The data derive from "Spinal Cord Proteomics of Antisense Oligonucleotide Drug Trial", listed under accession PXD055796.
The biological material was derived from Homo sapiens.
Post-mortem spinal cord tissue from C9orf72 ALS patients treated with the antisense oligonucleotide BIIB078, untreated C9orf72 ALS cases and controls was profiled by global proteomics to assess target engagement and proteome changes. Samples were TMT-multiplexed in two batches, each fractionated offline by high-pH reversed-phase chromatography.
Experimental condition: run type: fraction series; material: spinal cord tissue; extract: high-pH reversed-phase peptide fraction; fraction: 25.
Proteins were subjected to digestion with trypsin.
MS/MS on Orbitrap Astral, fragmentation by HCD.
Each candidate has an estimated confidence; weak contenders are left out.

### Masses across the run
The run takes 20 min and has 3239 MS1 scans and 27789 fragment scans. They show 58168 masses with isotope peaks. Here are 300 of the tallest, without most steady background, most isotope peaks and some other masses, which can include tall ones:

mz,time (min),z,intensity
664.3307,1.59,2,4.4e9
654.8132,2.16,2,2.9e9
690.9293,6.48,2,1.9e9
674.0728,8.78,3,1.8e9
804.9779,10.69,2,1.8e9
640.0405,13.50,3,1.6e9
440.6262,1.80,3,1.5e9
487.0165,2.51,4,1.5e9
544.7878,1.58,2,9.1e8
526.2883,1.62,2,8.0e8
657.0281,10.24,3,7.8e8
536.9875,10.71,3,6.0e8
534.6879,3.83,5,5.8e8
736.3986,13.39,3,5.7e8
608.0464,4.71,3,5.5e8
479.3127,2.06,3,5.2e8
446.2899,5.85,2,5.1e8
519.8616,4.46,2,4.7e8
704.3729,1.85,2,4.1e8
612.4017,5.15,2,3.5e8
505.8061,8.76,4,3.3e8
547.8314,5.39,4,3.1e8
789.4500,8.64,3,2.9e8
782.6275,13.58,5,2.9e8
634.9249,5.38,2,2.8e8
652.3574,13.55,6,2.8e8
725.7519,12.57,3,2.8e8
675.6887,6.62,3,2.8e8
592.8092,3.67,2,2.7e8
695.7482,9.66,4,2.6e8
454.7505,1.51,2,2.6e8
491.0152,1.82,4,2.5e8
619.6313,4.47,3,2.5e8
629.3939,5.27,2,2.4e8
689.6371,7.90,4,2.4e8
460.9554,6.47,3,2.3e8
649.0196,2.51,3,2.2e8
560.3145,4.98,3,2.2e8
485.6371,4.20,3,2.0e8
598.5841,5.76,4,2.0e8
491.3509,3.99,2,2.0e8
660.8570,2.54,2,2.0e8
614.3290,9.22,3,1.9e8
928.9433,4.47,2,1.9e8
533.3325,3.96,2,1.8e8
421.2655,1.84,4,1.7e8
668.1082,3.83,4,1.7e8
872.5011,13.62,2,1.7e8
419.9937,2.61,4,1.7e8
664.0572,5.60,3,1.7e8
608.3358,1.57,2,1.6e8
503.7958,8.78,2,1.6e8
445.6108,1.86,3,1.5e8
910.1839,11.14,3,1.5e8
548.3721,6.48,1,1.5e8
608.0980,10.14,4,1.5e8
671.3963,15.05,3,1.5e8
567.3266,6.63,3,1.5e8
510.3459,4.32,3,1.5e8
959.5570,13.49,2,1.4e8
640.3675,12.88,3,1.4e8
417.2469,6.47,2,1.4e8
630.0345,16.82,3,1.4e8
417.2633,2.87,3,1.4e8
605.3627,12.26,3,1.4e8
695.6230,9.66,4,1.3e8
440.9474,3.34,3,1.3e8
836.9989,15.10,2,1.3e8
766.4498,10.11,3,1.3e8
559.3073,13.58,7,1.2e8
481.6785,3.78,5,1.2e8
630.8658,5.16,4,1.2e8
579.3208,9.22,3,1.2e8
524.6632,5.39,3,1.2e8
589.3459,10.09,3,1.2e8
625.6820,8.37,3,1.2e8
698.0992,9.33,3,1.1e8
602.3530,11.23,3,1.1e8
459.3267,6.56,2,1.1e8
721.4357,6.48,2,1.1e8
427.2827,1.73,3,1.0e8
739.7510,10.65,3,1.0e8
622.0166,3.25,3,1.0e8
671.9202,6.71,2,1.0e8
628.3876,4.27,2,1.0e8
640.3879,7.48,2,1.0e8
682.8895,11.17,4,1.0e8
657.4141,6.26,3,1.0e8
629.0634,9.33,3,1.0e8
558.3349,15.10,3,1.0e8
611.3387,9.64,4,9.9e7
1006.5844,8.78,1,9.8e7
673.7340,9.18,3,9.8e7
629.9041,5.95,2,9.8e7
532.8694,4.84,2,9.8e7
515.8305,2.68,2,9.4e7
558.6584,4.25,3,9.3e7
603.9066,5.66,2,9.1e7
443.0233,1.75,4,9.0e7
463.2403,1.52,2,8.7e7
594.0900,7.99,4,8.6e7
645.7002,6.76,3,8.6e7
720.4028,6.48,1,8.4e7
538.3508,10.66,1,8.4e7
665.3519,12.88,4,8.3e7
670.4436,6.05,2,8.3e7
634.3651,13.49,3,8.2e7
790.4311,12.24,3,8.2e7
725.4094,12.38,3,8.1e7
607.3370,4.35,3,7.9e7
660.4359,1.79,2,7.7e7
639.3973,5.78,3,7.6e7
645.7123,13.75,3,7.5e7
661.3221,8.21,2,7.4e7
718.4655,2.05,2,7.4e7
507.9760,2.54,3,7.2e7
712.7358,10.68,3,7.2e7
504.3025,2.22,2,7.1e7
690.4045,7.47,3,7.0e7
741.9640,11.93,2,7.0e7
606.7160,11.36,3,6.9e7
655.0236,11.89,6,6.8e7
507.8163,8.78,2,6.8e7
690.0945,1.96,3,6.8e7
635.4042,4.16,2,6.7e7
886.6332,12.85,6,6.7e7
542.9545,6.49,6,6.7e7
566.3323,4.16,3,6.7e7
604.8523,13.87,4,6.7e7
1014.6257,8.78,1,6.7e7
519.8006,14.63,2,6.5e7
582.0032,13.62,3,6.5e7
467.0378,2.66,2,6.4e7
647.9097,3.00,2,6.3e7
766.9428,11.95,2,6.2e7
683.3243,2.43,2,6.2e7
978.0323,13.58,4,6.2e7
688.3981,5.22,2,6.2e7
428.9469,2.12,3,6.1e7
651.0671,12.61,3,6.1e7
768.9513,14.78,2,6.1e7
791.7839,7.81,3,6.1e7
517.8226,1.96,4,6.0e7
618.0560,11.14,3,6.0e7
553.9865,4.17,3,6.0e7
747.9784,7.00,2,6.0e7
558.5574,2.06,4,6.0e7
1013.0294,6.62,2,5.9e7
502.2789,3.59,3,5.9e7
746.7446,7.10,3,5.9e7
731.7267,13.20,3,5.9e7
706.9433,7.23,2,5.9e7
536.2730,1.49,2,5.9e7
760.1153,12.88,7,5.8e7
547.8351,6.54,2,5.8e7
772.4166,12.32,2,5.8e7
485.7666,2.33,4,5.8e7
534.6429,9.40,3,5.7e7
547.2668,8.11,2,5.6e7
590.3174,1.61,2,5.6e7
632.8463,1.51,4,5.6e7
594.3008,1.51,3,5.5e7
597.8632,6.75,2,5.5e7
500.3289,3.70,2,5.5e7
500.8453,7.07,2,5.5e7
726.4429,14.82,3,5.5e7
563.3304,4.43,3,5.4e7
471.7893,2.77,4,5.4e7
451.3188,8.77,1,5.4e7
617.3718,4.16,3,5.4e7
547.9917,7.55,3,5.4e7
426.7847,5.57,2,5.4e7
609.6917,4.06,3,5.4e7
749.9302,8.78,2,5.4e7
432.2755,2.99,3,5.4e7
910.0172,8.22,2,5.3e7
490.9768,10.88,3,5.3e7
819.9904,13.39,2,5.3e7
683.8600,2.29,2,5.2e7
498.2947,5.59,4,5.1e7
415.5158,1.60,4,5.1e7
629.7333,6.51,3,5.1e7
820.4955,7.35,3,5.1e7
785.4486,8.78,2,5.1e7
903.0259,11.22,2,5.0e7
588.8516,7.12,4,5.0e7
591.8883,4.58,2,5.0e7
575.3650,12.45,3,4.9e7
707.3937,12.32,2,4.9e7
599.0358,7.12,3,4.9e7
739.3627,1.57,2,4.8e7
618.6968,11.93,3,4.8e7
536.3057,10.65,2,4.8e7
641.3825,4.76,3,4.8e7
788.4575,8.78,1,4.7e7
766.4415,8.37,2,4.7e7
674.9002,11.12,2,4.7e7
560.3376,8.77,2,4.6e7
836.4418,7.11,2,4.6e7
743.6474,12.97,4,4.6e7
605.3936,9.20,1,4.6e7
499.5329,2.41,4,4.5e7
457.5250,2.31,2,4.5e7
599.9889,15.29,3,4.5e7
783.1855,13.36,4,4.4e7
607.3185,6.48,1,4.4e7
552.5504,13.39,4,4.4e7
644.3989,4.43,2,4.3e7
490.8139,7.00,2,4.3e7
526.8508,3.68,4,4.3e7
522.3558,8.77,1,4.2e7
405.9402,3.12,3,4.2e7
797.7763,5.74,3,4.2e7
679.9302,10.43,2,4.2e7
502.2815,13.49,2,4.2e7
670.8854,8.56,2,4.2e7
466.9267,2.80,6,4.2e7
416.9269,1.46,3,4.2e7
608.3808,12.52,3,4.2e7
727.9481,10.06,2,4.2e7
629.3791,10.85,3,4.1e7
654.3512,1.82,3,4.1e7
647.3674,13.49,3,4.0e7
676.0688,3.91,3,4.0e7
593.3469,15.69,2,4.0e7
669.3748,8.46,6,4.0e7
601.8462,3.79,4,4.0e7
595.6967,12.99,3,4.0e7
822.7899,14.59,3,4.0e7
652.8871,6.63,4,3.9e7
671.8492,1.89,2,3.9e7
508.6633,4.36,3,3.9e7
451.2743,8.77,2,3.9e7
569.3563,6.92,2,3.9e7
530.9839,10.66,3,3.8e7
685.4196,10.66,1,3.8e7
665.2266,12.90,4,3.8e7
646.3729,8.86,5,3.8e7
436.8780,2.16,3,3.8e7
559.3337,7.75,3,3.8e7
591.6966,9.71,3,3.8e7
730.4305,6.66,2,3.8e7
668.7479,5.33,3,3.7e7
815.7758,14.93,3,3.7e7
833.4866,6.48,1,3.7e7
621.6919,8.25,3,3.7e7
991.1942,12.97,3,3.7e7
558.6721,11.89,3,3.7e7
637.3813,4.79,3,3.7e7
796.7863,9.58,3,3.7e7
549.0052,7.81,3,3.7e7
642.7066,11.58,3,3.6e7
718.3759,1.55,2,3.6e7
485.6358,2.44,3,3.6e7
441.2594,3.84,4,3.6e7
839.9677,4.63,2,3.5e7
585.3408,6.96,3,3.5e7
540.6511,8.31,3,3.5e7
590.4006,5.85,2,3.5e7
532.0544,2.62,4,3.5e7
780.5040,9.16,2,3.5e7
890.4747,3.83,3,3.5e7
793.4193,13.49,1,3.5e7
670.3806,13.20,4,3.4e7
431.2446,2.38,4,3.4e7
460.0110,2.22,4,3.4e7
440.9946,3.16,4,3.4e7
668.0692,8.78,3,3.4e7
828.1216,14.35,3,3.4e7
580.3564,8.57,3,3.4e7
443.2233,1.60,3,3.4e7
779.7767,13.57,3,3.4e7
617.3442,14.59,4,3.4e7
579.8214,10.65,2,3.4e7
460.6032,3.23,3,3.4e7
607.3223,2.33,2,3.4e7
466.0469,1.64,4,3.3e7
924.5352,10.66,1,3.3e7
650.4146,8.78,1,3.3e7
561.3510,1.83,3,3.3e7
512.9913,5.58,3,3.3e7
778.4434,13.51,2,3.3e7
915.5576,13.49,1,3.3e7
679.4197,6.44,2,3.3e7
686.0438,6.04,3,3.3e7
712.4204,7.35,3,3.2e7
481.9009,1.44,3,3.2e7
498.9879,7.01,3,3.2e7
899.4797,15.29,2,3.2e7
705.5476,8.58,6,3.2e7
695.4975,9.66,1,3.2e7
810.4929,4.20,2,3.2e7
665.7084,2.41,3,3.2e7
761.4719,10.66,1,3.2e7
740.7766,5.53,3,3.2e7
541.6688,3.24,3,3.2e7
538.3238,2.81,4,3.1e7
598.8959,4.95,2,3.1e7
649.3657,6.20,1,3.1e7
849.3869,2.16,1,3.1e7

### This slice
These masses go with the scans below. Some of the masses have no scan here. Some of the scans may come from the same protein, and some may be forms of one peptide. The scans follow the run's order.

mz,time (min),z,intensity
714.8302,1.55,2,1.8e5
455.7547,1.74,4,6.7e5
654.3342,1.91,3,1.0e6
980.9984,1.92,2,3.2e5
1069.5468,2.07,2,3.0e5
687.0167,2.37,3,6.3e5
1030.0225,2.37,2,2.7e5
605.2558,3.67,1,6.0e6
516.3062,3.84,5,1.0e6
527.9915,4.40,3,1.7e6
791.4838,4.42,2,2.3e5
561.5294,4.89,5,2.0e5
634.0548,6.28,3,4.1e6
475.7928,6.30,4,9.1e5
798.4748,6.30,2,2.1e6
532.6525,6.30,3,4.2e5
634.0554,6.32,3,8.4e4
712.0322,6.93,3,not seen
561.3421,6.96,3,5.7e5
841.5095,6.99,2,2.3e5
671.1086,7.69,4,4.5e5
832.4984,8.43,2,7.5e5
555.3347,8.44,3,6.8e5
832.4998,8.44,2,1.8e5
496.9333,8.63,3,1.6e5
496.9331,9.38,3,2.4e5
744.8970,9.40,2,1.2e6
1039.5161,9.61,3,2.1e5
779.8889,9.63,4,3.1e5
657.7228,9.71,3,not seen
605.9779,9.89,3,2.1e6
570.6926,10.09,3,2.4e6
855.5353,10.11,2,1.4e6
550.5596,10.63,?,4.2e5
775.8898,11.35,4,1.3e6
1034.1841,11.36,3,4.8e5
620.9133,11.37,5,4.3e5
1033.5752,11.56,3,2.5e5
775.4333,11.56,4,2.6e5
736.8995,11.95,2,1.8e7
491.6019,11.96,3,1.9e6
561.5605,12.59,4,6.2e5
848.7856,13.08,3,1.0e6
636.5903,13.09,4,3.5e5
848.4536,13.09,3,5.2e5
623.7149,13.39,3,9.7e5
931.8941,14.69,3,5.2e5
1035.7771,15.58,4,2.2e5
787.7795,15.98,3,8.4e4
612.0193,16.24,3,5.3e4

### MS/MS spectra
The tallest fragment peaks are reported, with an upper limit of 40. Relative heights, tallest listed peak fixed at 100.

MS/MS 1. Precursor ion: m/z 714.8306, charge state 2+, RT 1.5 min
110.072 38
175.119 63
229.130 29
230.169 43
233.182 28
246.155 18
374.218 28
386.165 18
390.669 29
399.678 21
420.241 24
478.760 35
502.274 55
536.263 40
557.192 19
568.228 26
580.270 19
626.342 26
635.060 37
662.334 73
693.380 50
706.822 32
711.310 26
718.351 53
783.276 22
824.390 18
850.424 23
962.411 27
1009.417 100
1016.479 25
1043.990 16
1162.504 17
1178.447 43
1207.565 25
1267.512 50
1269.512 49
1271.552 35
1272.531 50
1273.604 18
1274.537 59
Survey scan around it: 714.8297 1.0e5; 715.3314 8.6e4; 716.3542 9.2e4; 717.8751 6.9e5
Peptide: (tmtpro)-DC(cam)MSEQQAR, probability 99%
Source protein: Cytochrome c oxidase assembly factor 4 homolog, mitochondrial (COA4, Q9NYJ1)
Peaks accounted for: 175.119 is y(1), 246.155 is y(2), 374.218 is y(3), 502.274 is y(4), 718.351 is y(6), 1009.417 is y(8), 420.241 is b(1), 580.270 is b(2), 711.310 is b(3), 229.130 is y(2)-17, 386.165 is EQQ internal

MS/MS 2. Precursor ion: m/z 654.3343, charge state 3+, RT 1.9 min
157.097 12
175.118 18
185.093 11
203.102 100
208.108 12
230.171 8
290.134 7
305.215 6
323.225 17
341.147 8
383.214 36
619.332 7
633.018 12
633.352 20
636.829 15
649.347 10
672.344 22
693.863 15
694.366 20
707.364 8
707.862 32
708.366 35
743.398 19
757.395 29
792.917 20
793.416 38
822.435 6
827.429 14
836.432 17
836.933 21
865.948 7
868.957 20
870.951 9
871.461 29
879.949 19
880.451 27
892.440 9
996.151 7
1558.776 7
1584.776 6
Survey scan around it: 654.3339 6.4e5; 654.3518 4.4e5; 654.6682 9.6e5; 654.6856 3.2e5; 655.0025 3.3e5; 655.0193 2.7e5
Peptide: (tmtpro)-GEAAAERPGEAAVASSPS, probability 90%
Source protein: Myristoylated alanine-rich C-kinase substrate (MARCKS, P29966)
Peaks accounted for: 203.102 is y(2), 290.134 is y(3), 633.352 is b(4), 636.829 is b(10)(2+), 672.344 is b(11)(2+), 707.862 is b(12)(2+), 757.395 is b(13)(2+), 792.917 is b(14)(2+), 836.432 is b(15)(2+), 879.949 is b(16)(2+), 185.093 is y(2)-18, 827.429 is b(15)-18(2+), 870.951 is b(16)-18(2+), 305.215 is tag ion, 708.366 is b(12)(2+) isotope, 836.933 is b(15)(2+) isotope, 880.451 is b(16)(2+) isotope

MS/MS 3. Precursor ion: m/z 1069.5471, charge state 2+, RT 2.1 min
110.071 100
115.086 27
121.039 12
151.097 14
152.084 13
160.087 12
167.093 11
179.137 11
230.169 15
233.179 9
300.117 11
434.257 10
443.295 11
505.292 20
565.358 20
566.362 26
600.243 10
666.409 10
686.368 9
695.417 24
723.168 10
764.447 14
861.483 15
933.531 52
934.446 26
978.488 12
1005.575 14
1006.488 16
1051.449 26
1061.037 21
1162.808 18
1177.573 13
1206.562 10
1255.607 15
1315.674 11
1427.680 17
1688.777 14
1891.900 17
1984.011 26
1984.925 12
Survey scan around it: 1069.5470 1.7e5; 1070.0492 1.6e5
Peptide: (tmtpro)-EAGEGGEAEAPAAEGGK(tmtpro), probability 90%
Source protein: Myristoylated alanine-rich C-kinase substrate (MARCKS, P29966)
Peaks accounted for: 565.358 is y(3), 933.531 is y(7), 434.257 is b(1), 505.292 is b(2), 934.446 is b(7), 1315.674 is y(11)-18, 1061.037 is precursor-17(2+)

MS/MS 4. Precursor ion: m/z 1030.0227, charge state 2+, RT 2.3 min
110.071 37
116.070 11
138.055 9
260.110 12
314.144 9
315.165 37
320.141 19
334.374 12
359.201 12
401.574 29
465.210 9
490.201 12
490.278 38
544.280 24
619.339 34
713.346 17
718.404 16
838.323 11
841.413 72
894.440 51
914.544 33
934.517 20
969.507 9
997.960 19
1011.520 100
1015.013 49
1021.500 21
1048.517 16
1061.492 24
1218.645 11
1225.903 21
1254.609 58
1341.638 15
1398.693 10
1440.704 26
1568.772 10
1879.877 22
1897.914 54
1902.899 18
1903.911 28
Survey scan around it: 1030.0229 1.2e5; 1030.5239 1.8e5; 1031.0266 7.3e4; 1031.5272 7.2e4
Peptide: (tmtpro)-GEQVSQN(deam)GLPAEQGSPR, probability 98%
Source protein: Spectrin beta chain, non-erythrocytic 1 (SPTBN1, Q01082)
Peaks accounted for: 359.201 is y(3), 544.280 is y(5), 841.413 is y(8), 1011.520 is y(10), 1254.609 is y(12), 1341.638 is y(13), 1440.704 is y(14), 1568.772 is y(15), 619.339 is b(3), 718.404 is b(4), 1048.517 is b(7), 1218.645 is b(9), 1021.500 is precursor-17(2+), 315.165 is QVS internal

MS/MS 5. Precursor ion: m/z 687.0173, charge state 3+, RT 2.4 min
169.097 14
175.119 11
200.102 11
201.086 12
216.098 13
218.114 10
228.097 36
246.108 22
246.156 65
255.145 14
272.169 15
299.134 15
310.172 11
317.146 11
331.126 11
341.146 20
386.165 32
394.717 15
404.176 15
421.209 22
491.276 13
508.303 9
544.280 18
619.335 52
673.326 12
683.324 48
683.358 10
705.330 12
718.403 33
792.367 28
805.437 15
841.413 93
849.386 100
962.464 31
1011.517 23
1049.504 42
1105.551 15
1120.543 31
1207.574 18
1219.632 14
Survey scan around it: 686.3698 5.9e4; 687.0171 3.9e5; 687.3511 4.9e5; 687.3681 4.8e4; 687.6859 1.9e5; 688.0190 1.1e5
Same neutral mass as scan 4, in a different charge state and at about the same time. The peaks in common include scan 4's b(3), b(4), y(5), y(8) and y(10).
Peptide: (tmtpro)-GEQVSQN(deam)GLPAEQGSPR, probability 95%
Source protein: Spectrin beta chain, non-erythrocytic 1 (SPTBN1, Q01082)
Peaks accounted for: 175.119 is y(1), 272.169 is y(2), 544.280 is y(5), 673.326 is y(6), 841.413 is y(8), 421.209 is y(8)(2+), 1011.517 is y(10), 491.276 is b(2), 619.335 is b(3), 718.403 is b(4), 805.437 is b(5), 1105.551 is b(8), 255.145 is y(2)-17, 200.102 is y(4)-17(2+), 331.126 is SQN(deam) internal, 386.165 is AEQG internal

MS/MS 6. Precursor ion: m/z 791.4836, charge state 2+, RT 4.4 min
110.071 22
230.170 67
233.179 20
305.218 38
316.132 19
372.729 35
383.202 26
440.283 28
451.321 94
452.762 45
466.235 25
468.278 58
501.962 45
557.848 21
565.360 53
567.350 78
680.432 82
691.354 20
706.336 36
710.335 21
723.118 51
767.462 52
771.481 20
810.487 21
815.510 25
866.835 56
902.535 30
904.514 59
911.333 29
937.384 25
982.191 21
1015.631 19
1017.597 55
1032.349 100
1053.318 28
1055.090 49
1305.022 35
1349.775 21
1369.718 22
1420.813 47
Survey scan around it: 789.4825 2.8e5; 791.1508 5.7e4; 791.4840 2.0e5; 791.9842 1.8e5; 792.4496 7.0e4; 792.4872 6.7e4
Peptide: (tmtpro)-YVISHLNK(tmtpro), probability 99%
Source protein: Rho GTPase-activating protein 35 (ARHGAP35, Q9NRY4)
Peaks accounted for: 451.321 is y(1), 565.360 is y(2), 815.510 is y(4), 902.535 is y(5), 1015.631 is y(6), 557.848 is y(7)(2+), 468.278 is b(1), 567.350 is b(2), 680.432 is b(3), 767.462 is b(4), 904.514 is b(5), 452.762 is b(5)(2+), 1017.597 is b(6), 440.283 is a(1), 110.071 is immonium H

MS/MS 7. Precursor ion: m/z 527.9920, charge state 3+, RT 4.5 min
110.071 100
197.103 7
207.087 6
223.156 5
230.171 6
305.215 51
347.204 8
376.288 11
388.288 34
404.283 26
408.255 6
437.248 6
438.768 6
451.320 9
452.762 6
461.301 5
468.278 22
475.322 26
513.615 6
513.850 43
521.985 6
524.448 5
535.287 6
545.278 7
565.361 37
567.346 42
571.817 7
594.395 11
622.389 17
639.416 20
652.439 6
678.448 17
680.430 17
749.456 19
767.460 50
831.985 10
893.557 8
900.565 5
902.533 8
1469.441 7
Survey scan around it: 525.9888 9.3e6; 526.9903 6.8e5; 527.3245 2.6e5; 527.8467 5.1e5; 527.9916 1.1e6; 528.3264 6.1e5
Same neutral mass as scan 6, at another charge and at about the same time. Recurring here: that scan's b(1), b(2), b(3), b(4), b(5)(2+), y(1), y(2) and y(5).
Peptide: (tmtpro)-YVISHLNK(tmtpro), probability 99%
Source protein: Rho GTPase-activating protein 35 (ARHGAP35, Q9NRY4)
Peaks accounted for: 451.320 is y(1), 565.361 is y(2), 678.448 is y(3), 408.255 is y(4)(2+), 902.533 is y(5), 468.278 is b(1), 567.346 is b(2), 680.430 is b(3), 767.460 is b(4), 452.762 is b(5)(2+), 749.456 is b(4)-18, 652.439 is a(3), 521.985 is precursor-18(3+), 437.248 is VISH internal, 110.071 is immonium H, 305.215 is tag ion

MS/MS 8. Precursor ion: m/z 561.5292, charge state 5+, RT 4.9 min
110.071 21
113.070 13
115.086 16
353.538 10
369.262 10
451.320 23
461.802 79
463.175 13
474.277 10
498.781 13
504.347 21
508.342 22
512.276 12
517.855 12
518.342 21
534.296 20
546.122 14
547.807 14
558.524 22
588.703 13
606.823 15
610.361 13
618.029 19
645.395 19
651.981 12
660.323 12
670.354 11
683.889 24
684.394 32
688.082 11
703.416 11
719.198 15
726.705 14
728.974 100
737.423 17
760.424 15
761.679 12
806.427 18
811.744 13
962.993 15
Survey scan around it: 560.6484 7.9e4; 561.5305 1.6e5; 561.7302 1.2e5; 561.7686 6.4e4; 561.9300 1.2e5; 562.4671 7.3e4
Peptide: (tmtpro)-K(tmtpro)ANIRN(deam)MSVIAHVDHGK(tmtpro), probability 85%
Source protein: Elongation factor 2 (EEF2, P13639)
Peaks accounted for: 451.320 is y(1), 508.342 is y(2), 645.395 is y(3), 760.424 is y(4), 498.781 is y(6)(2+), 534.296 is y(7)(2+), 683.889 is y(10)(2+), 369.262 is b(1)(2+), 461.802 is b(3)(2+), 518.342 is b(4)(2+), 110.071 is immonium H, 684.394 is y(10)(2+) isotope

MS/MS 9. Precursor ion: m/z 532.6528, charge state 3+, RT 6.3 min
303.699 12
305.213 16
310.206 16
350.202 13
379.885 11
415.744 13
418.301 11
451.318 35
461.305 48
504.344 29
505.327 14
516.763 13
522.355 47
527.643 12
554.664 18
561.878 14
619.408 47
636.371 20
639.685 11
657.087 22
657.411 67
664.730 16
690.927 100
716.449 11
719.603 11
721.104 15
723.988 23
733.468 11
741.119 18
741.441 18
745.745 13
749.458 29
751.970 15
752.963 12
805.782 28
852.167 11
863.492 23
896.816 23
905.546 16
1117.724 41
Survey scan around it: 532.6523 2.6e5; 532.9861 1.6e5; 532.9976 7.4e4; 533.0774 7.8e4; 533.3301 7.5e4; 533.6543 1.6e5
Peptide: (tmtpro)-ISMINNPAK(tmtpro), probability 99%
Source protein: UDP-glucose:glycoprotein glucosyltransferase 1 (UGGT1, Q9NYU2)
Peaks accounted for: 451.318 is y(1), 522.355 is y(2), 619.408 is y(3), 310.206 is y(3)(2+), 418.301 is b(1), 505.327 is b(2), 636.371 is b(3), 749.458 is b(4), 863.492 is b(5), 504.344 is y(2)-18, 415.744 is y(5)-17(2+), 305.213 is tag ion

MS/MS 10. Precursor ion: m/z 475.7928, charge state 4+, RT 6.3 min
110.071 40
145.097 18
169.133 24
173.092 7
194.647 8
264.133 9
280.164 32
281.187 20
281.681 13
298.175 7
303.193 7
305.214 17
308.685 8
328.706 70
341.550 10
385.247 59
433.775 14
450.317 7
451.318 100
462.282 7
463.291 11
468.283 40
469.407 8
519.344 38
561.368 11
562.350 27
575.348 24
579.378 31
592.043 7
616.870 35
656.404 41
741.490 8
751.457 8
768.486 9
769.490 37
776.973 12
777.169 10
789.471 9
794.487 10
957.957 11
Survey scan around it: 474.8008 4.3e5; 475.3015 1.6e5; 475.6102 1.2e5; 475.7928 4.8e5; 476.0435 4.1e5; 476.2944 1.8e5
Peptide: (tmtpro)-TIHLPSPVTAQK(tmtpro), probability 99%
Source protein: Elongation factor 2 (EEF2, P13639)
Peaks accounted for: 451.318 is y(1), 579.378 is y(2), 751.457 is y(4), 519.344 is b(2), 656.404 is b(3), 328.706 is b(3)(2+), 769.490 is b(4), 385.247 is b(4)(2+), 433.775 is b(5)(2+), 575.348 is b(8)(2+), 561.368 is y(2)-18, 562.350 is y(2)-17, 281.681 is y(2)-17(2+), 468.283 is b(6)-18(2+), 616.870 is b(9)-18(2+), 741.490 is a(4), 145.097 is TA-28 internal, 173.092 is TA internal, 280.164 is LPS-18 internal, 298.175 is LPS internal, 110.071 is immonium H, 305.214 is tag ion

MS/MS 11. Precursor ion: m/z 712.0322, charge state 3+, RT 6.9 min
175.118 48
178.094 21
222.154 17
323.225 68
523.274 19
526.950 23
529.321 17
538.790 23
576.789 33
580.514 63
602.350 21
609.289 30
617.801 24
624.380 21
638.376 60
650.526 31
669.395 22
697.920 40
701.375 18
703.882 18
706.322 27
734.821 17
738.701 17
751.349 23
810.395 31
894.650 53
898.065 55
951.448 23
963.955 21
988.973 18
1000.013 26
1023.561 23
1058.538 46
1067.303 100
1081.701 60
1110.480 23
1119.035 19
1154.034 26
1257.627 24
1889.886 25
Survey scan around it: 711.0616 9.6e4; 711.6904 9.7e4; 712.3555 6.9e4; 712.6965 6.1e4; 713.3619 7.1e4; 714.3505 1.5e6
Peptide: (tmtpro)-SPPDSESEQLLLETER, probability 60%; (tmtpro)-TK(tmtpro)ETNC(cam)ESDRER picked at isotope +1, probability 10%
The evidence is split between these peptides.
Source protein: Pleckstrin homology domain-containing family O member 1 (PLEKHO1, Q53GL0), if the peptide is right
Peaks accounted for (first sequence): 175.118 is y(1), 701.375 is b(4)

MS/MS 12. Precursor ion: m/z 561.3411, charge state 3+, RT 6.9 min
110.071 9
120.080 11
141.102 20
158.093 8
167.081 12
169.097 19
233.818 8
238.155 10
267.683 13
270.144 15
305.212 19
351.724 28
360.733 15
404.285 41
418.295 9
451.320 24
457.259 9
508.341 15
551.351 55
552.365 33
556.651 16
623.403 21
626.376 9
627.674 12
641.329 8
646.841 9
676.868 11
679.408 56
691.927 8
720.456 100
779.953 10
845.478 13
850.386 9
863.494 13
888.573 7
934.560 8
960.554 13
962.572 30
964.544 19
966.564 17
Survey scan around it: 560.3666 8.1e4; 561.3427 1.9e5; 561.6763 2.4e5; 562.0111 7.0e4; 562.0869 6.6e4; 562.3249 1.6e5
Peptide: (tmtpro)-VFQPSVPATK(tmtpro), probability 99%
Source protein: RalBP1-associated Eps domain-containing protein 2 (REPS2, Q8NFH8)
Peaks accounted for: 451.320 is y(1), 552.365 is y(2), 623.403 is y(3), 720.456 is y(4), 360.733 is y(4)(2+), 404.285 is b(1), 551.351 is b(2), 679.408 is b(3), 863.494 is b(5), 962.572 is b(6), 267.683 is y(2)-18(2+), 351.724 is y(4)-18(2+), 845.478 is b(5)-18, 141.102 is PA-28 internal, 169.097 is PA internal, 270.144 is PAT internal, 120.080 is immonium F, 305.212 is tag ion

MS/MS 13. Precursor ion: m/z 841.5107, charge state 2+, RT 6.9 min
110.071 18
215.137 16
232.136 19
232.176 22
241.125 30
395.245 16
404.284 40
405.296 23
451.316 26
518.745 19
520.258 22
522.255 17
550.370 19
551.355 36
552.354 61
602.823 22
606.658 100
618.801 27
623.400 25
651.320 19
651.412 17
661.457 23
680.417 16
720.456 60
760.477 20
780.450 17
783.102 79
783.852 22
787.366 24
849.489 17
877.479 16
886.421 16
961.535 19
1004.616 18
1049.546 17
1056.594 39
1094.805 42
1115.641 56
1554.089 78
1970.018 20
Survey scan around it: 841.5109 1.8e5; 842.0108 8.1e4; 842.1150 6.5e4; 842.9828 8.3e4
Same neutral mass as scan 12, at another charge and at about the same time. The peaks in common include that scan's b(1), b(2), y(1), y(3) and y(4).
Peptide: (tmtpro)-VFQPSVPATK(tmtpro), probability 99%
Source protein: RalBP1-associated Eps domain-containing protein 2 (REPS2, Q8NFH8)
Peaks accounted for: 451.316 is y(1), 623.400 is y(3), 720.456 is y(4), 404.284 is b(1), 551.355 is b(2), 651.412 is a(3)

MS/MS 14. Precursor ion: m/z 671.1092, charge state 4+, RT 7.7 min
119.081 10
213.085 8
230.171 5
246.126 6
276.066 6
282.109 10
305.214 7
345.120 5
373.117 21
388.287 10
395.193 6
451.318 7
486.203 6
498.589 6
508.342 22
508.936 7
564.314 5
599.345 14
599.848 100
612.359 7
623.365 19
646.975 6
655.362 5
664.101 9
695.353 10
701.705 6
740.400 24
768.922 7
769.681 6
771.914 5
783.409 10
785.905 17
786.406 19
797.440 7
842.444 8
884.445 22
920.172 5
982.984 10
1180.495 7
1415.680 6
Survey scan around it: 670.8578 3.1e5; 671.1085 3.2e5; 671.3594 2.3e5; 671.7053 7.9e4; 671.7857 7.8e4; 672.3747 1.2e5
Peptide: not identified

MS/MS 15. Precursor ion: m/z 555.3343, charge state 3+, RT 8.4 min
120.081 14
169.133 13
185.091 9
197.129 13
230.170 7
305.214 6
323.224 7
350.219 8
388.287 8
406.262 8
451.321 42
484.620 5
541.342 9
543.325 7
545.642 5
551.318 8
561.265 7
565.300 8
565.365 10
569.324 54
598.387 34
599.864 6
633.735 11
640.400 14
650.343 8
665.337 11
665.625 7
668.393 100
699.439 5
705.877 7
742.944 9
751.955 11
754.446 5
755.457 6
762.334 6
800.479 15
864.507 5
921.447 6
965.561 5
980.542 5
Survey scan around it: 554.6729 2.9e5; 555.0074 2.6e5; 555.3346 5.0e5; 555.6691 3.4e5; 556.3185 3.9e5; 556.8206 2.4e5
Peptide: (tmtpro)-TYVPVTTFK(tmtpro), probability 99%
Source protein: Large ribosomal subunit protein eL31 (RPL31, P62899)
Peaks accounted for: 451.321 is y(1), 598.387 is y(2), 699.439 is y(3), 350.219 is y(3)(2+), 800.479 is y(4), 406.262 is b(1), 569.324 is b(2), 668.393 is b(3), 864.507 is b(5), 965.561 is b(6), 551.318 is b(2)-18, 640.400 is a(3), 169.133 is VP-28 internal, 197.129 is VP internal, 120.081 is immonium F, 305.214 is tag ion

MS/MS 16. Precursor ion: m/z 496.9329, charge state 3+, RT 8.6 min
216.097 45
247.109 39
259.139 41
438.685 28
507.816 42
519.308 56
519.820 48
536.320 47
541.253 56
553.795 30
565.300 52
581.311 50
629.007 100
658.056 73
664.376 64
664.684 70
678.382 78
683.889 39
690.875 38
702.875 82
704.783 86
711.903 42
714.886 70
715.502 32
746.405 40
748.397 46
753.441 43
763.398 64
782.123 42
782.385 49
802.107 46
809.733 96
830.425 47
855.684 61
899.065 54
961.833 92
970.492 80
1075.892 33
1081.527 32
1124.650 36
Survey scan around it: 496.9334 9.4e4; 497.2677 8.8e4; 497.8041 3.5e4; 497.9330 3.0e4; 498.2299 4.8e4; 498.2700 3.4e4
Peptide: (tmtpro)-EMIM(ox)QFITR, probability 90%
Source protein: Dynamin-3 (DNM3, Q9UQ16)
Peaks accounted for: 536.320 is y(4), 664.376 is y(5), 565.300 is b(2), 678.382 is b(3), 259.139 is y(2)-17

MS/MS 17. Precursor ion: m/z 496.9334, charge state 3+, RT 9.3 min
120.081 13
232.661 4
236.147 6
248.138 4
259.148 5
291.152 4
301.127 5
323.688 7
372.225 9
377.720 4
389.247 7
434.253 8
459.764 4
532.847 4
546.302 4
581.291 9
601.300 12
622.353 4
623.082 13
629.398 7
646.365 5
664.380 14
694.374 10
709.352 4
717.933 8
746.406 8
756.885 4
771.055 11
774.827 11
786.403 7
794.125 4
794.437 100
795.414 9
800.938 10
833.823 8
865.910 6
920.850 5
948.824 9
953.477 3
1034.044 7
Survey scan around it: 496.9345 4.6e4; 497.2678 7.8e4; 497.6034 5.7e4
Peptide: (tmtpro)-EM(ox)IMQFITR, probability 99%
Source protein: Dynamin-3 (DNM3, Q9UQ16)
Peaks accounted for: 389.247 is y(3), 664.380 is y(5), 795.414 is y(6), 434.253 is b(1), 581.291 is b(2), 694.374 is b(3), 953.477 is b(5), 372.225 is y(3)-17, 646.365 is y(5)-18, 323.688 is y(5)-18(2+), 120.081 is immonium F

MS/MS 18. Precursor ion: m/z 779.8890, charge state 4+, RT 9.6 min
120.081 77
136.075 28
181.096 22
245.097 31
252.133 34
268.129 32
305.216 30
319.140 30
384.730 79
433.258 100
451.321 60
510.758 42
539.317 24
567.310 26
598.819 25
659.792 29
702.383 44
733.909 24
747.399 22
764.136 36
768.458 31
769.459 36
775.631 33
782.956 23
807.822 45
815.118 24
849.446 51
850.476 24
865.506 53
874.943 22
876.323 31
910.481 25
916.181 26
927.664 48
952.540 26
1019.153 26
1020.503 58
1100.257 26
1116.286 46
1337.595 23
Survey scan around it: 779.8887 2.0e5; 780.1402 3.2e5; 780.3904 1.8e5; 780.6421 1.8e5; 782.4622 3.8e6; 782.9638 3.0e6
Peptide: (tmtpro)-YAYFNGC(cam)SSPTAPLSPM(ox)SPPGYK(tmtpro), probability 90%
Source protein: Gap junction alpha-1 protein (GJA1, P17302)
Peaks accounted for: 451.321 is y(1), 768.458 is y(4), 384.730 is y(4)(2+), 865.506 is y(5), 433.258 is y(5)(2+), 952.540 is y(6), 598.819 is y(8)(2+), 747.399 is y(11)(2+), 539.317 is b(2), 702.383 is b(3), 849.446 is b(4), 1020.503 is b(6), 1337.595 is b(9)-17, 775.631 is precursor-17(4+), 245.097 is PM(ox) internal, 252.133 is PPG internal, 319.140 is FNG internal, 567.310 is PTAPLS internal, 120.081 is immonium F, 136.075 is immonium Y, 305.216 is tag ion

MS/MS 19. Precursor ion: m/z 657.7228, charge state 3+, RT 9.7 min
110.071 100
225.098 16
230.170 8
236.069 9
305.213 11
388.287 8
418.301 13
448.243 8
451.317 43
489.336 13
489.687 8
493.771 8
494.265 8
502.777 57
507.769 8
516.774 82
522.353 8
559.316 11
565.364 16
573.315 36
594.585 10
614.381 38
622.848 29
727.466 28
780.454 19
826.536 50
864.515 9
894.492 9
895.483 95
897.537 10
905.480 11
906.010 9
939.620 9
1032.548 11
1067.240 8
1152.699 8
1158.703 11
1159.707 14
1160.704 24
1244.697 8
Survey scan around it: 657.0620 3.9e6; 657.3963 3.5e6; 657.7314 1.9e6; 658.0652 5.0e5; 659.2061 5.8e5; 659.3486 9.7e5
Peptide: (tmtpro)-LFSQDHLVIYK(tmtpro), probability 99%
Source protein: ADP-ribose pyrophosphatase, mitochondrial (NUDT9, Q9BW91)
Peaks accounted for: 451.317 is y(1), 614.381 is y(2), 727.466 is y(3), 826.536 is y(4), 939.620 is y(5), 418.301 is b(1), 565.364 is b(2), 780.454 is b(4), 895.483 is b(5), 1032.548 is b(6), 516.774 is b(6)(2+), 573.315 is b(7)(2+), 1244.697 is b(8), 622.848 is b(8)(2+), 507.769 is b(6)-18(2+), 110.071 is immonium H, 305.213 is tag ion

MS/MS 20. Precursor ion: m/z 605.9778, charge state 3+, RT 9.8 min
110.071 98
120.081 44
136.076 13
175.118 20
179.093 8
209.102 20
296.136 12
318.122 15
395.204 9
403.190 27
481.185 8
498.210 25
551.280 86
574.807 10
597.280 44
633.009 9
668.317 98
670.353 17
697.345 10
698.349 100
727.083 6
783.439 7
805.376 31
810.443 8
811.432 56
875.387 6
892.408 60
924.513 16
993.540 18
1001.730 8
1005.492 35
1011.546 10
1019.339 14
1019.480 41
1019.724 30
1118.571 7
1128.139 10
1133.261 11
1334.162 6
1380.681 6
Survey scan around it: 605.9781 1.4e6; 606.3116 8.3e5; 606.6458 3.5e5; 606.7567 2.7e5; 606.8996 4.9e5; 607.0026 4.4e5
Peptide: (tmtpro)-MDFILSHAVYC(cam)R, probability 99%
Source protein: UDP-glucose:glycoprotein glucosyltransferase 1 (UGGT1, Q9NYU2)
Peaks accounted for: 175.118 is y(1), 498.210 is y(3), 597.280 is y(4), 668.317 is y(5), 805.376 is y(6), 403.190 is y(6)(2+), 892.408 is y(7), 1005.492 is y(8), 1118.571 is y(9), 1380.681 is y(11), 551.280 is b(2), 698.349 is b(3), 811.432 is b(4), 924.513 is b(5), 1011.546 is b(6), 574.807 is b(7)(2+), 318.122 is y(2)-17, 481.185 is y(3)-17, 875.387 is y(7)-17, 993.540 is b(6)-18, 670.353 is a(3), 783.439 is a(4), 209.102 is HA internal, 296.136 is SHA internal, 395.204 is SHAV internal, 110.071 is immonium H, 120.081 is immonium F, 136.076 is immonium Y

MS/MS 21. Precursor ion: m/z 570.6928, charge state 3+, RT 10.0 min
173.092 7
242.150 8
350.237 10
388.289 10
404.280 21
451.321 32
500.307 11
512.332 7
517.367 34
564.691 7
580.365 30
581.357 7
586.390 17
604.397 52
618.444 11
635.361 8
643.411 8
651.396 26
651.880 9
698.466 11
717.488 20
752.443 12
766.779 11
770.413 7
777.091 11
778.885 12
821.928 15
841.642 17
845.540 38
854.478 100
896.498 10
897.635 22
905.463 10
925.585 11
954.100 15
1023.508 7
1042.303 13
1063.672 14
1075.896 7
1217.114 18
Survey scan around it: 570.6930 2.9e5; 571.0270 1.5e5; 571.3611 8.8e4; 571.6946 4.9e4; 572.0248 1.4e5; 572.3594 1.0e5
Peptide: (tmtpro)-VISLQLTAEK(tmtpro), probability 99%
Source protein: Peroxiredoxin-6 (PRDX6, P30041)
Peaks accounted for: 451.321 is y(1), 580.365 is y(2), 651.396 is y(3), 752.443 is y(4), 404.280 is b(1), 517.367 is b(2), 604.397 is b(3), 717.488 is b(4), 845.540 is b(5), 586.390 is b(3)-18, 564.691 is precursor-18(3+), 173.092 is TA internal, 242.150 is LQ internal

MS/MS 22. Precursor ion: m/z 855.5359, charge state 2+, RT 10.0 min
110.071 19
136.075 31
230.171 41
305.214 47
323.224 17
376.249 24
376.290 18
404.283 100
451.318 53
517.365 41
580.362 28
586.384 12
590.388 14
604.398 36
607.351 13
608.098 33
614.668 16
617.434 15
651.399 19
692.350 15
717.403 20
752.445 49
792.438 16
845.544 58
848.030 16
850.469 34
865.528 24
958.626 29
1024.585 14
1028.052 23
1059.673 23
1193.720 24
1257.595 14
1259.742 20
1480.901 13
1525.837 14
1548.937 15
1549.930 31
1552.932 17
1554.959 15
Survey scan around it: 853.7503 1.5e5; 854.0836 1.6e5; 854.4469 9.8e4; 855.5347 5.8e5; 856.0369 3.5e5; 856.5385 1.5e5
The same neutral mass as scan 21, at another charge and at about the same time. Recurring here: scan 21's b(1), b(2), b(3), b(5), y(1), y(2), y(3) and y(4).
Peptide: (tmtpro)-VISLQLTAEK(tmtpro), probability 99%
Source protein: Peroxiredoxin-6 (PRDX6, P30041)
Peaks accounted for: 451.318 is y(1), 580.362 is y(2), 651.399 is y(3), 752.445 is y(4), 865.528 is y(5), 1193.720 is y(8), 404.283 is b(1), 517.365 is b(2), 604.398 is b(3), 845.544 is b(5), 958.626 is b(6), 1059.673 is b(7), 1259.742 is b(9), 586.384 is b(3)-18, 376.290 is a(1), 305.214 is tag ion

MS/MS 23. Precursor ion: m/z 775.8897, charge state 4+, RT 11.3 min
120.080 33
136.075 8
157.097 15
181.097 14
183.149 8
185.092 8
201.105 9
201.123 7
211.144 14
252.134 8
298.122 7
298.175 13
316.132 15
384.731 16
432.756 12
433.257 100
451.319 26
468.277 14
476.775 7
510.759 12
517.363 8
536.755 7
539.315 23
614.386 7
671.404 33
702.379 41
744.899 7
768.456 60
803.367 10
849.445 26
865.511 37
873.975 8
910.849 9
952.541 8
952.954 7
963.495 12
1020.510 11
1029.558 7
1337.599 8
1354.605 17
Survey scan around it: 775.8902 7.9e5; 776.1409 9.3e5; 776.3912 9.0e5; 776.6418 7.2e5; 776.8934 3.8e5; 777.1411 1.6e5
Against scan 18, this peptide measures about 16.00 Da lighter. The peaks in common include that scan's b(4), b(6), y(1), y(4), y(4)(2+), y(5), y(5)(2+) and y(6).
Peptide: (tmtpro)-YAYFNGC(cam)SSPTAPLSPMSPPGYK(tmtpro), probability 99%
Source protein: Gap junction alpha-1 protein (GJA1, P17302)
Peaks accounted for: 451.319 is y(1), 614.386 is y(2), 671.404 is y(3), 768.456 is y(4), 384.731 is y(4)(2+), 865.511 is y(5), 433.257 is y(5)(2+), 952.541 is y(6), 476.775 is y(6)(2+), 873.975 is y(14)(2+), 468.277 is b(1), 539.315 is b(2), 702.379 is b(3), 849.445 is b(4), 963.495 is b(5), 1020.510 is b(6), 1354.605 is b(9), 157.097 is SP-28 internal, 183.149 is PL-28 internal, 185.092 is SP internal, 201.123 is LS internal, 211.144 is PL internal, 252.134 is PPG internal, 298.122 is SPM-18 internal, 298.175 is PLS internal, 316.132 is SPM internal, 120.080 is immonium F, 136.075 is immonium Y

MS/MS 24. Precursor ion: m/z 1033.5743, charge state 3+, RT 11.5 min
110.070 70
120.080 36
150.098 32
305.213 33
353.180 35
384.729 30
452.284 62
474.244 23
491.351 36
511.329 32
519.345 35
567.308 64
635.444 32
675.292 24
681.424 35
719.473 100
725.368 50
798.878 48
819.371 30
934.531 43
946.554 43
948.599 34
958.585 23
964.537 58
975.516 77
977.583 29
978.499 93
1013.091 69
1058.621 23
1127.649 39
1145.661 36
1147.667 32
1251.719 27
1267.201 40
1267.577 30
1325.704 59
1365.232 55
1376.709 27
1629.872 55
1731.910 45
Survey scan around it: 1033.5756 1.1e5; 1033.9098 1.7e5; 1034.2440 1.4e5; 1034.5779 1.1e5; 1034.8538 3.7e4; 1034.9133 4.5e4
Peptide: (tmtpro)-FDWGPAPPTTFK(tmtpro)PNSPDLAK(tmtpro), probability 90%
Source protein: Protocadherin-9 (PCDH9, Q9HC56)
Peaks accounted for: 635.444 is y(3), 1145.661 is y(8), 452.284 is b(1), 567.308 is b(2), 978.499 is b(6), 1127.649 is y(8)-18, 681.424 is TFK(tmtpro) internal, 120.080 is immonium F, 305.213 is tag ion

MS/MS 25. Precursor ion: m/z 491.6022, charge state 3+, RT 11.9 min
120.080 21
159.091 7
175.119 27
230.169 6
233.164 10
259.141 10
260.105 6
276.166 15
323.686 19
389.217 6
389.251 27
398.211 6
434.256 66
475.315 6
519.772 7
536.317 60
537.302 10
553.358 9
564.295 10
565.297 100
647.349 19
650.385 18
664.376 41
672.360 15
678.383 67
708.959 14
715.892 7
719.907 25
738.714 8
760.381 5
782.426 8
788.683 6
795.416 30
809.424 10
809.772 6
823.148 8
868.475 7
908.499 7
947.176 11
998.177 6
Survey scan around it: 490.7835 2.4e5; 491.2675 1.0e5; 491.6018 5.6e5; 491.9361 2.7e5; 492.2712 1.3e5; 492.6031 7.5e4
Relative to scan 16, the neutral mass is about 15.99 Da lighter. Shared peaks include that scan's b(2), b(3), y(4) and y(5).
Peptide: (tmtpro)-EMIMQFITR, probability 99%
Source protein: Dynamin-3 (DNM3, Q9UQ16)
Peaks accounted for: 175.119 is y(1), 276.166 is y(2), 389.251 is y(3), 536.317 is y(4), 664.376 is y(5), 795.416 is y(6), 398.211 is y(6)(2+), 908.499 is y(7), 434.256 is b(1), 565.297 is b(2), 678.383 is b(3), 809.424 is b(4), 259.141 is y(2)-17, 647.349 is y(5)-17, 323.686 is y(5)-18(2+), 537.302 is a(2), 650.385 is a(3), 260.105 is MQ internal, 389.217 is QFI internal, 120.080 is immonium F

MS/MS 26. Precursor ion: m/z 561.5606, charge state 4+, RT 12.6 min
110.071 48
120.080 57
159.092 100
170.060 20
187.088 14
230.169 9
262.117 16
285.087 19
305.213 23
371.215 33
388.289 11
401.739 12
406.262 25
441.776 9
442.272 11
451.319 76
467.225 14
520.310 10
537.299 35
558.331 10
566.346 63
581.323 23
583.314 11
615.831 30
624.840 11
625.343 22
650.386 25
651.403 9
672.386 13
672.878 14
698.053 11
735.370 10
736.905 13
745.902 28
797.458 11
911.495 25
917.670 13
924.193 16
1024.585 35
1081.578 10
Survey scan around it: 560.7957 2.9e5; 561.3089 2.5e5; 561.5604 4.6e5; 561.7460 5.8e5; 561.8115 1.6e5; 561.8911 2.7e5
Peptide: (tmtpro)-TMLFNIHSLEWDK(tmtpro) picked at isotope +1, probability 99%
Source protein: Glycerol kinase 2 (GK2, Q14410) (or a close relative)
Peaks accounted for: 451.319 is y(1), 566.346 is y(2), 1081.578 is y(6), 406.262 is b(1), 537.299 is b(2), 650.386 is b(3), 797.458 is b(4), 911.495 is b(5), 1024.585 is b(6), 581.323 is b(7)(2+), 624.840 is b(8)(2+), 745.902 is b(10)(2+), 615.831 is b(8)-18(2+), 736.905 is b(10)-18(2+), 262.117 is FN internal, 467.225 is HSLE internal, 110.071 is immonium H, 120.080 is immonium F, 159.092 is immonium W, 305.213 is tag ion, 625.343 is b(8)(2+) isotope

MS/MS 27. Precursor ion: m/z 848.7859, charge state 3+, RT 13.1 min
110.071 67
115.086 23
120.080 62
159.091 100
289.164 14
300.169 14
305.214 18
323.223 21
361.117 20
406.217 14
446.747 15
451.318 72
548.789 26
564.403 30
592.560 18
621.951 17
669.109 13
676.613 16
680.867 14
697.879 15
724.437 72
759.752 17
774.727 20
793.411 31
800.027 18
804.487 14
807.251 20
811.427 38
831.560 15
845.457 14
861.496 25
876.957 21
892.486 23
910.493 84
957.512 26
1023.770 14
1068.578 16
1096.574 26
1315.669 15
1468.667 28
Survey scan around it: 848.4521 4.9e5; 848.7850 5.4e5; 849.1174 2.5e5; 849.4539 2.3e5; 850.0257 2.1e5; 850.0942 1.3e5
Peptide: (tmtpro)-GQSFSVWILC(cam)EAHC(cam)LK(tmtpro) picked at isotope +1, probability 90%
Source protein: Galectin-9B (LGALS9B, Q3B8N2) (or a close relative)
Peaks accounted for: 451.318 is y(1), 564.403 is y(2), 724.437 is y(3), 861.496 is y(4), 811.427 is b(5), 910.493 is b(6), 1096.574 is b(7), 793.411 is b(5)-18, 892.486 is b(6)-18, 1068.578 is a(7), 300.169 is WI internal, 361.117 is C(cam)EA internal, 110.071 is immonium H, 120.080 is immonium F, 159.091 is immonium W, 305.214 is tag ion

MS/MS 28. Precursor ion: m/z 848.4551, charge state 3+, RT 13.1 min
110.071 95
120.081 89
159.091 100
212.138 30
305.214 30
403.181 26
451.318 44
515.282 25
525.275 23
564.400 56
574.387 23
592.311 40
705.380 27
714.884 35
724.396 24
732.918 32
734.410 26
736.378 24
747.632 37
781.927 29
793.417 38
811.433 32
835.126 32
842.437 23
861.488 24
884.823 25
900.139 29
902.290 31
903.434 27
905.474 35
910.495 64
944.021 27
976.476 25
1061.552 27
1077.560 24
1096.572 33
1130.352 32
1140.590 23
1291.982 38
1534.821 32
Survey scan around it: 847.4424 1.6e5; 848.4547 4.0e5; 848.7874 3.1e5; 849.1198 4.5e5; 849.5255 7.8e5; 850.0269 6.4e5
Peptide: (tmtpro)-GQSFSVWILC(cam)EAHC(cam)LK(tmtpro), probability 90%
Source protein: Galectin-9B (LGALS9B, Q3B8N2) (or a close relative)
Peaks accounted for: 451.318 is y(1), 564.400 is y(2), 861.488 is y(4), 724.396 is b(4), 811.433 is b(5), 910.495 is b(6), 1096.572 is b(7), 793.417 is b(5)-18, 842.437 is precursor-18(3+), 110.071 is immonium H, 120.081 is immonium F, 159.091 is immonium W, 305.214 is tag ion

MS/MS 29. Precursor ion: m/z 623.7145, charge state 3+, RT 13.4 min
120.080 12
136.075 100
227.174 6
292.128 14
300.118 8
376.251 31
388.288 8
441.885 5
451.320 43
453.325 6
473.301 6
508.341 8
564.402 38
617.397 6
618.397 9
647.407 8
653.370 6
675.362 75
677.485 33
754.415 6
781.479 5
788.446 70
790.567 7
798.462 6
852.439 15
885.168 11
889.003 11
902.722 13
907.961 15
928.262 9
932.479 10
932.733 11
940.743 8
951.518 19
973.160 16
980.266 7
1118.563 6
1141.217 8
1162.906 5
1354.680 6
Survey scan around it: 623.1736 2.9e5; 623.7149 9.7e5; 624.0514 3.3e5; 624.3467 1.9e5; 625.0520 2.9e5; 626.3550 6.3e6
Peptide: (tmtpro)-APSDLYQIILK(tmtpro), probability 99%
Source protein: Calpain-1 catalytic subunit (CAPN1, P07384)
Peaks accounted for: 451.320 is y(1), 564.402 is y(2), 677.485 is y(3), 790.567 is y(4), 376.251 is b(1), 473.301 is b(2), 675.362 is b(4), 788.446 is b(5), 951.518 is b(6), 227.174 is II internal, 292.128 is YQ internal, 300.118 is PSD internal, 136.075 is immonium Y

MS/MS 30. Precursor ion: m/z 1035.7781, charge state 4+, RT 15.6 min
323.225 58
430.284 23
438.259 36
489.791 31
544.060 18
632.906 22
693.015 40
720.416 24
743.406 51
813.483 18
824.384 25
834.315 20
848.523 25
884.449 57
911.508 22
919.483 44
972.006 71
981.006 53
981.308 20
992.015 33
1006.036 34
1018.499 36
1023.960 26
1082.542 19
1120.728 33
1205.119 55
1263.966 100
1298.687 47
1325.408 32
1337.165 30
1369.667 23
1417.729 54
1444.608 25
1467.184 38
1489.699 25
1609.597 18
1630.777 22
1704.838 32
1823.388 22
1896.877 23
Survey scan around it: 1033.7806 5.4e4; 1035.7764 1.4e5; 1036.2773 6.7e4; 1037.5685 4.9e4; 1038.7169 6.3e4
Peptide: unassigned

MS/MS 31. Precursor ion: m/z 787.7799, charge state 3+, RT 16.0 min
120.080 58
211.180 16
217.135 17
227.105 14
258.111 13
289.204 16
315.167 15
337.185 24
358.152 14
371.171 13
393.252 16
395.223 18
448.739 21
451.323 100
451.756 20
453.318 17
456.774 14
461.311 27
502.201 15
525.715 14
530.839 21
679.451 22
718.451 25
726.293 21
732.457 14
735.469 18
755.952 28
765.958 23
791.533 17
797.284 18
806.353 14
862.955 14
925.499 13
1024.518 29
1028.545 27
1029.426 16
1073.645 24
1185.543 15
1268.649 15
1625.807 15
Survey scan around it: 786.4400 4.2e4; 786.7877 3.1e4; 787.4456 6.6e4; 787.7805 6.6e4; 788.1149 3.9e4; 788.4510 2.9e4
Peptide: (tmtpro)-ALDYEQMLLLMANVK(tmtpro) picked at isotope +1, probability 65%
Source protein: Syndetin (VPS50, Q96JG6), if the peptide is right
Peaks accounted for: 451.323 is y(1), 735.469 is y(4), 1024.518 is b(6), 1268.649 is b(8), 718.451 is y(4)-17

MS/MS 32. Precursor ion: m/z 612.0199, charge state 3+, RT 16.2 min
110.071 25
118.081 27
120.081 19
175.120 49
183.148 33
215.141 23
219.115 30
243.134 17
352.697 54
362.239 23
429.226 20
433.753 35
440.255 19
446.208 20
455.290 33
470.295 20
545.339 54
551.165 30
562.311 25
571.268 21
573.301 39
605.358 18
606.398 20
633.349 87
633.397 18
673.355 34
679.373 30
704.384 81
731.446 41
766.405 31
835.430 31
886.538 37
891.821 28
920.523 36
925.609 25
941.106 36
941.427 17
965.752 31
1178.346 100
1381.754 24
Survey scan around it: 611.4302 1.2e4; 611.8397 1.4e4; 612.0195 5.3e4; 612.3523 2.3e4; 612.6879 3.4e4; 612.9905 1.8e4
Peptide: (tmtpro)-AEGAAMLELVGSILR, probability 99%
Source protein: Speckle targeted PIP5K1A-regulated poly(A) polymerase (TUT1, Q9H6E5)
Peaks accounted for: 175.120 is y(1), 545.339 is y(5), 886.538 is y(8), 562.311 is b(3), 633.349 is b(4), 704.384 is b(5), 835.430 is b(6), 605.358 is a(4)

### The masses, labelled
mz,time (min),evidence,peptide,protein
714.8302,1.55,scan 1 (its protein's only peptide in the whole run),(tmtpro)-DC(cam)MSEQQAR,COA4 (rests on one peptide)
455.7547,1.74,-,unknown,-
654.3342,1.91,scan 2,(tmtpro)-GEAAAERPGEAAVASSPS,MARCKS
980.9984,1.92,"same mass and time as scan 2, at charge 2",(tmtpro)-GEAAAERPGEAAVASSPS,MARCKS
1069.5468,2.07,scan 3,(tmtpro)-EAGEGGEAEAPAAEGGK(tmtpro),MARCKS
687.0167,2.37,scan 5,(tmtpro)-GEQVSQN(deam)GLPAEQGSPR,SPTBN1
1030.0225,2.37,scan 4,(tmtpro)-GEQVSQN(deam)GLPAEQGSPR,SPTBN1
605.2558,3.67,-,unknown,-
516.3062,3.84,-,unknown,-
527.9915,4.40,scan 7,(tmtpro)-YVISHLNK(tmtpro),ARHGAP35
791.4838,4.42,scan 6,(tmtpro)-YVISHLNK(tmtpro),ARHGAP35
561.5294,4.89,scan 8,(tmtpro)-K(tmtpro)ANIRN(deam)MSVIAHVDHGK(tmtpro),EEF2
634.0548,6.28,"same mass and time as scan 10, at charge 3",(tmtpro)-TIHLPSPVTAQK(tmtpro),EEF2
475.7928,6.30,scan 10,(tmtpro)-TIHLPSPVTAQK(tmtpro),EEF2
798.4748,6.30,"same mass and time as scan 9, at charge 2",(tmtpro)-ISMINNPAK(tmtpro),UGGT1
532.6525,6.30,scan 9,(tmtpro)-ISMINNPAK(tmtpro),UGGT1
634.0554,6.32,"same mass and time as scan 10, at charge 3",(tmtpro)-TIHLPSPVTAQK(tmtpro),EEF2
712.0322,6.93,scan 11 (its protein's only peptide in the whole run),(tmtpro)-SPPDSESEQLLLETER (uncertain),"PLEKHO1, if the peptide is right (rests on one peptide)"
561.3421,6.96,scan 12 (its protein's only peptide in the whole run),(tmtpro)-VFQPSVPATK(tmtpro),REPS2 (rests on one peptide)
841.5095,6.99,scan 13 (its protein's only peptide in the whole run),(tmtpro)-VFQPSVPATK(tmtpro),REPS2 (rests on one peptide)
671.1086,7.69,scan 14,unknown,-
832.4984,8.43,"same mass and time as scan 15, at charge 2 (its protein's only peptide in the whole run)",(tmtpro)-TYVPVTTFK(tmtpro),RPL31 (rests on one peptide)
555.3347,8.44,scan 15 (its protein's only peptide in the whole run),(tmtpro)-TYVPVTTFK(tmtpro),RPL31 (rests on one peptide)
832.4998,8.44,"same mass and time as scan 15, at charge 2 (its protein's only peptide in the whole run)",(tmtpro)-TYVPVTTFK(tmtpro),RPL31 (rests on one peptide)
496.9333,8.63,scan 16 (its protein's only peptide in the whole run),(tmtpro)-EMIM(ox)QFITR,DNM3 (rests on one peptide)
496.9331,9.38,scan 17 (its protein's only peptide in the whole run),(tmtpro)-EM(ox)IMQFITR,DNM3 (rests on one peptide)
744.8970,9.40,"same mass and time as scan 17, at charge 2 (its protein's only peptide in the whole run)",(tmtpro)-EM(ox)IMQFITR,DNM3 (rests on one peptide)
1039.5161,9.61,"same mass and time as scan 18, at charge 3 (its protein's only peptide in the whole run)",(tmtpro)-YAYFNGC(cam)SSPTAPLSPM(ox)SPPGYK(tmtpro),GJA1 (rests on one peptide)
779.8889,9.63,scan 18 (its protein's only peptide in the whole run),(tmtpro)-YAYFNGC(cam)SSPTAPLSPM(ox)SPPGYK(tmtpro),GJA1 (rests on one peptide)
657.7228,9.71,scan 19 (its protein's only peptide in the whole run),(tmtpro)-LFSQDHLVIYK(tmtpro),NUDT9 (rests on one peptide)
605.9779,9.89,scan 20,(tmtpro)-MDFILSHAVYC(cam)R,UGGT1
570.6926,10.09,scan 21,(tmtpro)-VISLQLTAEK(tmtpro),PRDX6
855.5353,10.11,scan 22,(tmtpro)-VISLQLTAEK(tmtpro),PRDX6
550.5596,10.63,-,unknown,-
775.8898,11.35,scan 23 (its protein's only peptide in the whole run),(tmtpro)-YAYFNGC(cam)SSPTAPLSPMSPPGYK(tmtpro),GJA1 (rests on one peptide)
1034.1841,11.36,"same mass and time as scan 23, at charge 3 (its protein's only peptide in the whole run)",(tmtpro)-YAYFNGC(cam)SSPTAPLSPMSPPGYK(tmtpro),GJA1 (rests on one peptide)
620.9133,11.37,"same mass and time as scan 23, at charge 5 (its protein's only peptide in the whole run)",(tmtpro)-YAYFNGC(cam)SSPTAPLSPMSPPGYK(tmtpro),GJA1 (rests on one peptide)
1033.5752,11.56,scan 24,(tmtpro)-FDWGPAPPTTFK(tmtpro)PNSPDLAK(tmtpro),PCDH9
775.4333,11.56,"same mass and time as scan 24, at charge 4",(tmtpro)-FDWGPAPPTTFK(tmtpro)PNSPDLAK(tmtpro),PCDH9
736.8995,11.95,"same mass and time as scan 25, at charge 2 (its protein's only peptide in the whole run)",(tmtpro)-EMIMQFITR,DNM3 (rests on one peptide)
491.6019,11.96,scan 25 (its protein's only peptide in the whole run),(tmtpro)-EMIMQFITR,DNM3 (rests on one peptide)
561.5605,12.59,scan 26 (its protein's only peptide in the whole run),(tmtpro)-TMLFNIHSLEWDK(tmtpro) picked at isotope +1,GK2 (or a close relative) (rests on one peptide)
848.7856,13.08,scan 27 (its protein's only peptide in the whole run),(tmtpro)-GQSFSVWILC(cam)EAHC(cam)LK(tmtpro) picked at isotope +1,LGALS9B (or a close relative) (rests on one peptide)
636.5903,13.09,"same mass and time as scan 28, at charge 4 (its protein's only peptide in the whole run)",(tmtpro)-GQSFSVWILC(cam)EAHC(cam)LK(tmtpro),LGALS9B (or a close relative) (rests on one peptide)
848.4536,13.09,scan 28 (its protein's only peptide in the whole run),(tmtpro)-GQSFSVWILC(cam)EAHC(cam)LK(tmtpro),LGALS9B (or a close relative) (rests on one peptide)
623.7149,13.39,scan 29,(tmtpro)-APSDLYQIILK(tmtpro),CAPN1
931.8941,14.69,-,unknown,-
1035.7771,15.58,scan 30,unknown,-
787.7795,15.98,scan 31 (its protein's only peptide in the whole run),(tmtpro)-ALDYEQMLLLMANVK(tmtpro) picked at isotope +1 (uncertain),"VPS50, if the peptide is right (rests on one peptide)"
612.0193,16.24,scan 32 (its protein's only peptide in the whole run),(tmtpro)-AEGAAMLELVGSILR,TUT1 (rests on one peptide)

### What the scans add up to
- Scans 2 and 3: 2 peptides of Myristoylated alanine-rich C-kinase substrate (MARCKS, P29966). These scans cover residues 12-29 and 177-193 of its 332 residues.
- Scans 8 and 10: 2 peptides of Elongation factor 2 (EEF2, P13639). These scans cover residues 16-32 and 355-366 of its 858 residues.
- Scans 9 and 20: 2 peptides of UDP-glucose:glycoprotein glucosyltransferase 1 (UGGT1, Q9NYU2). These scans cover residues 793-801 and 870-881 of its 1555 residues.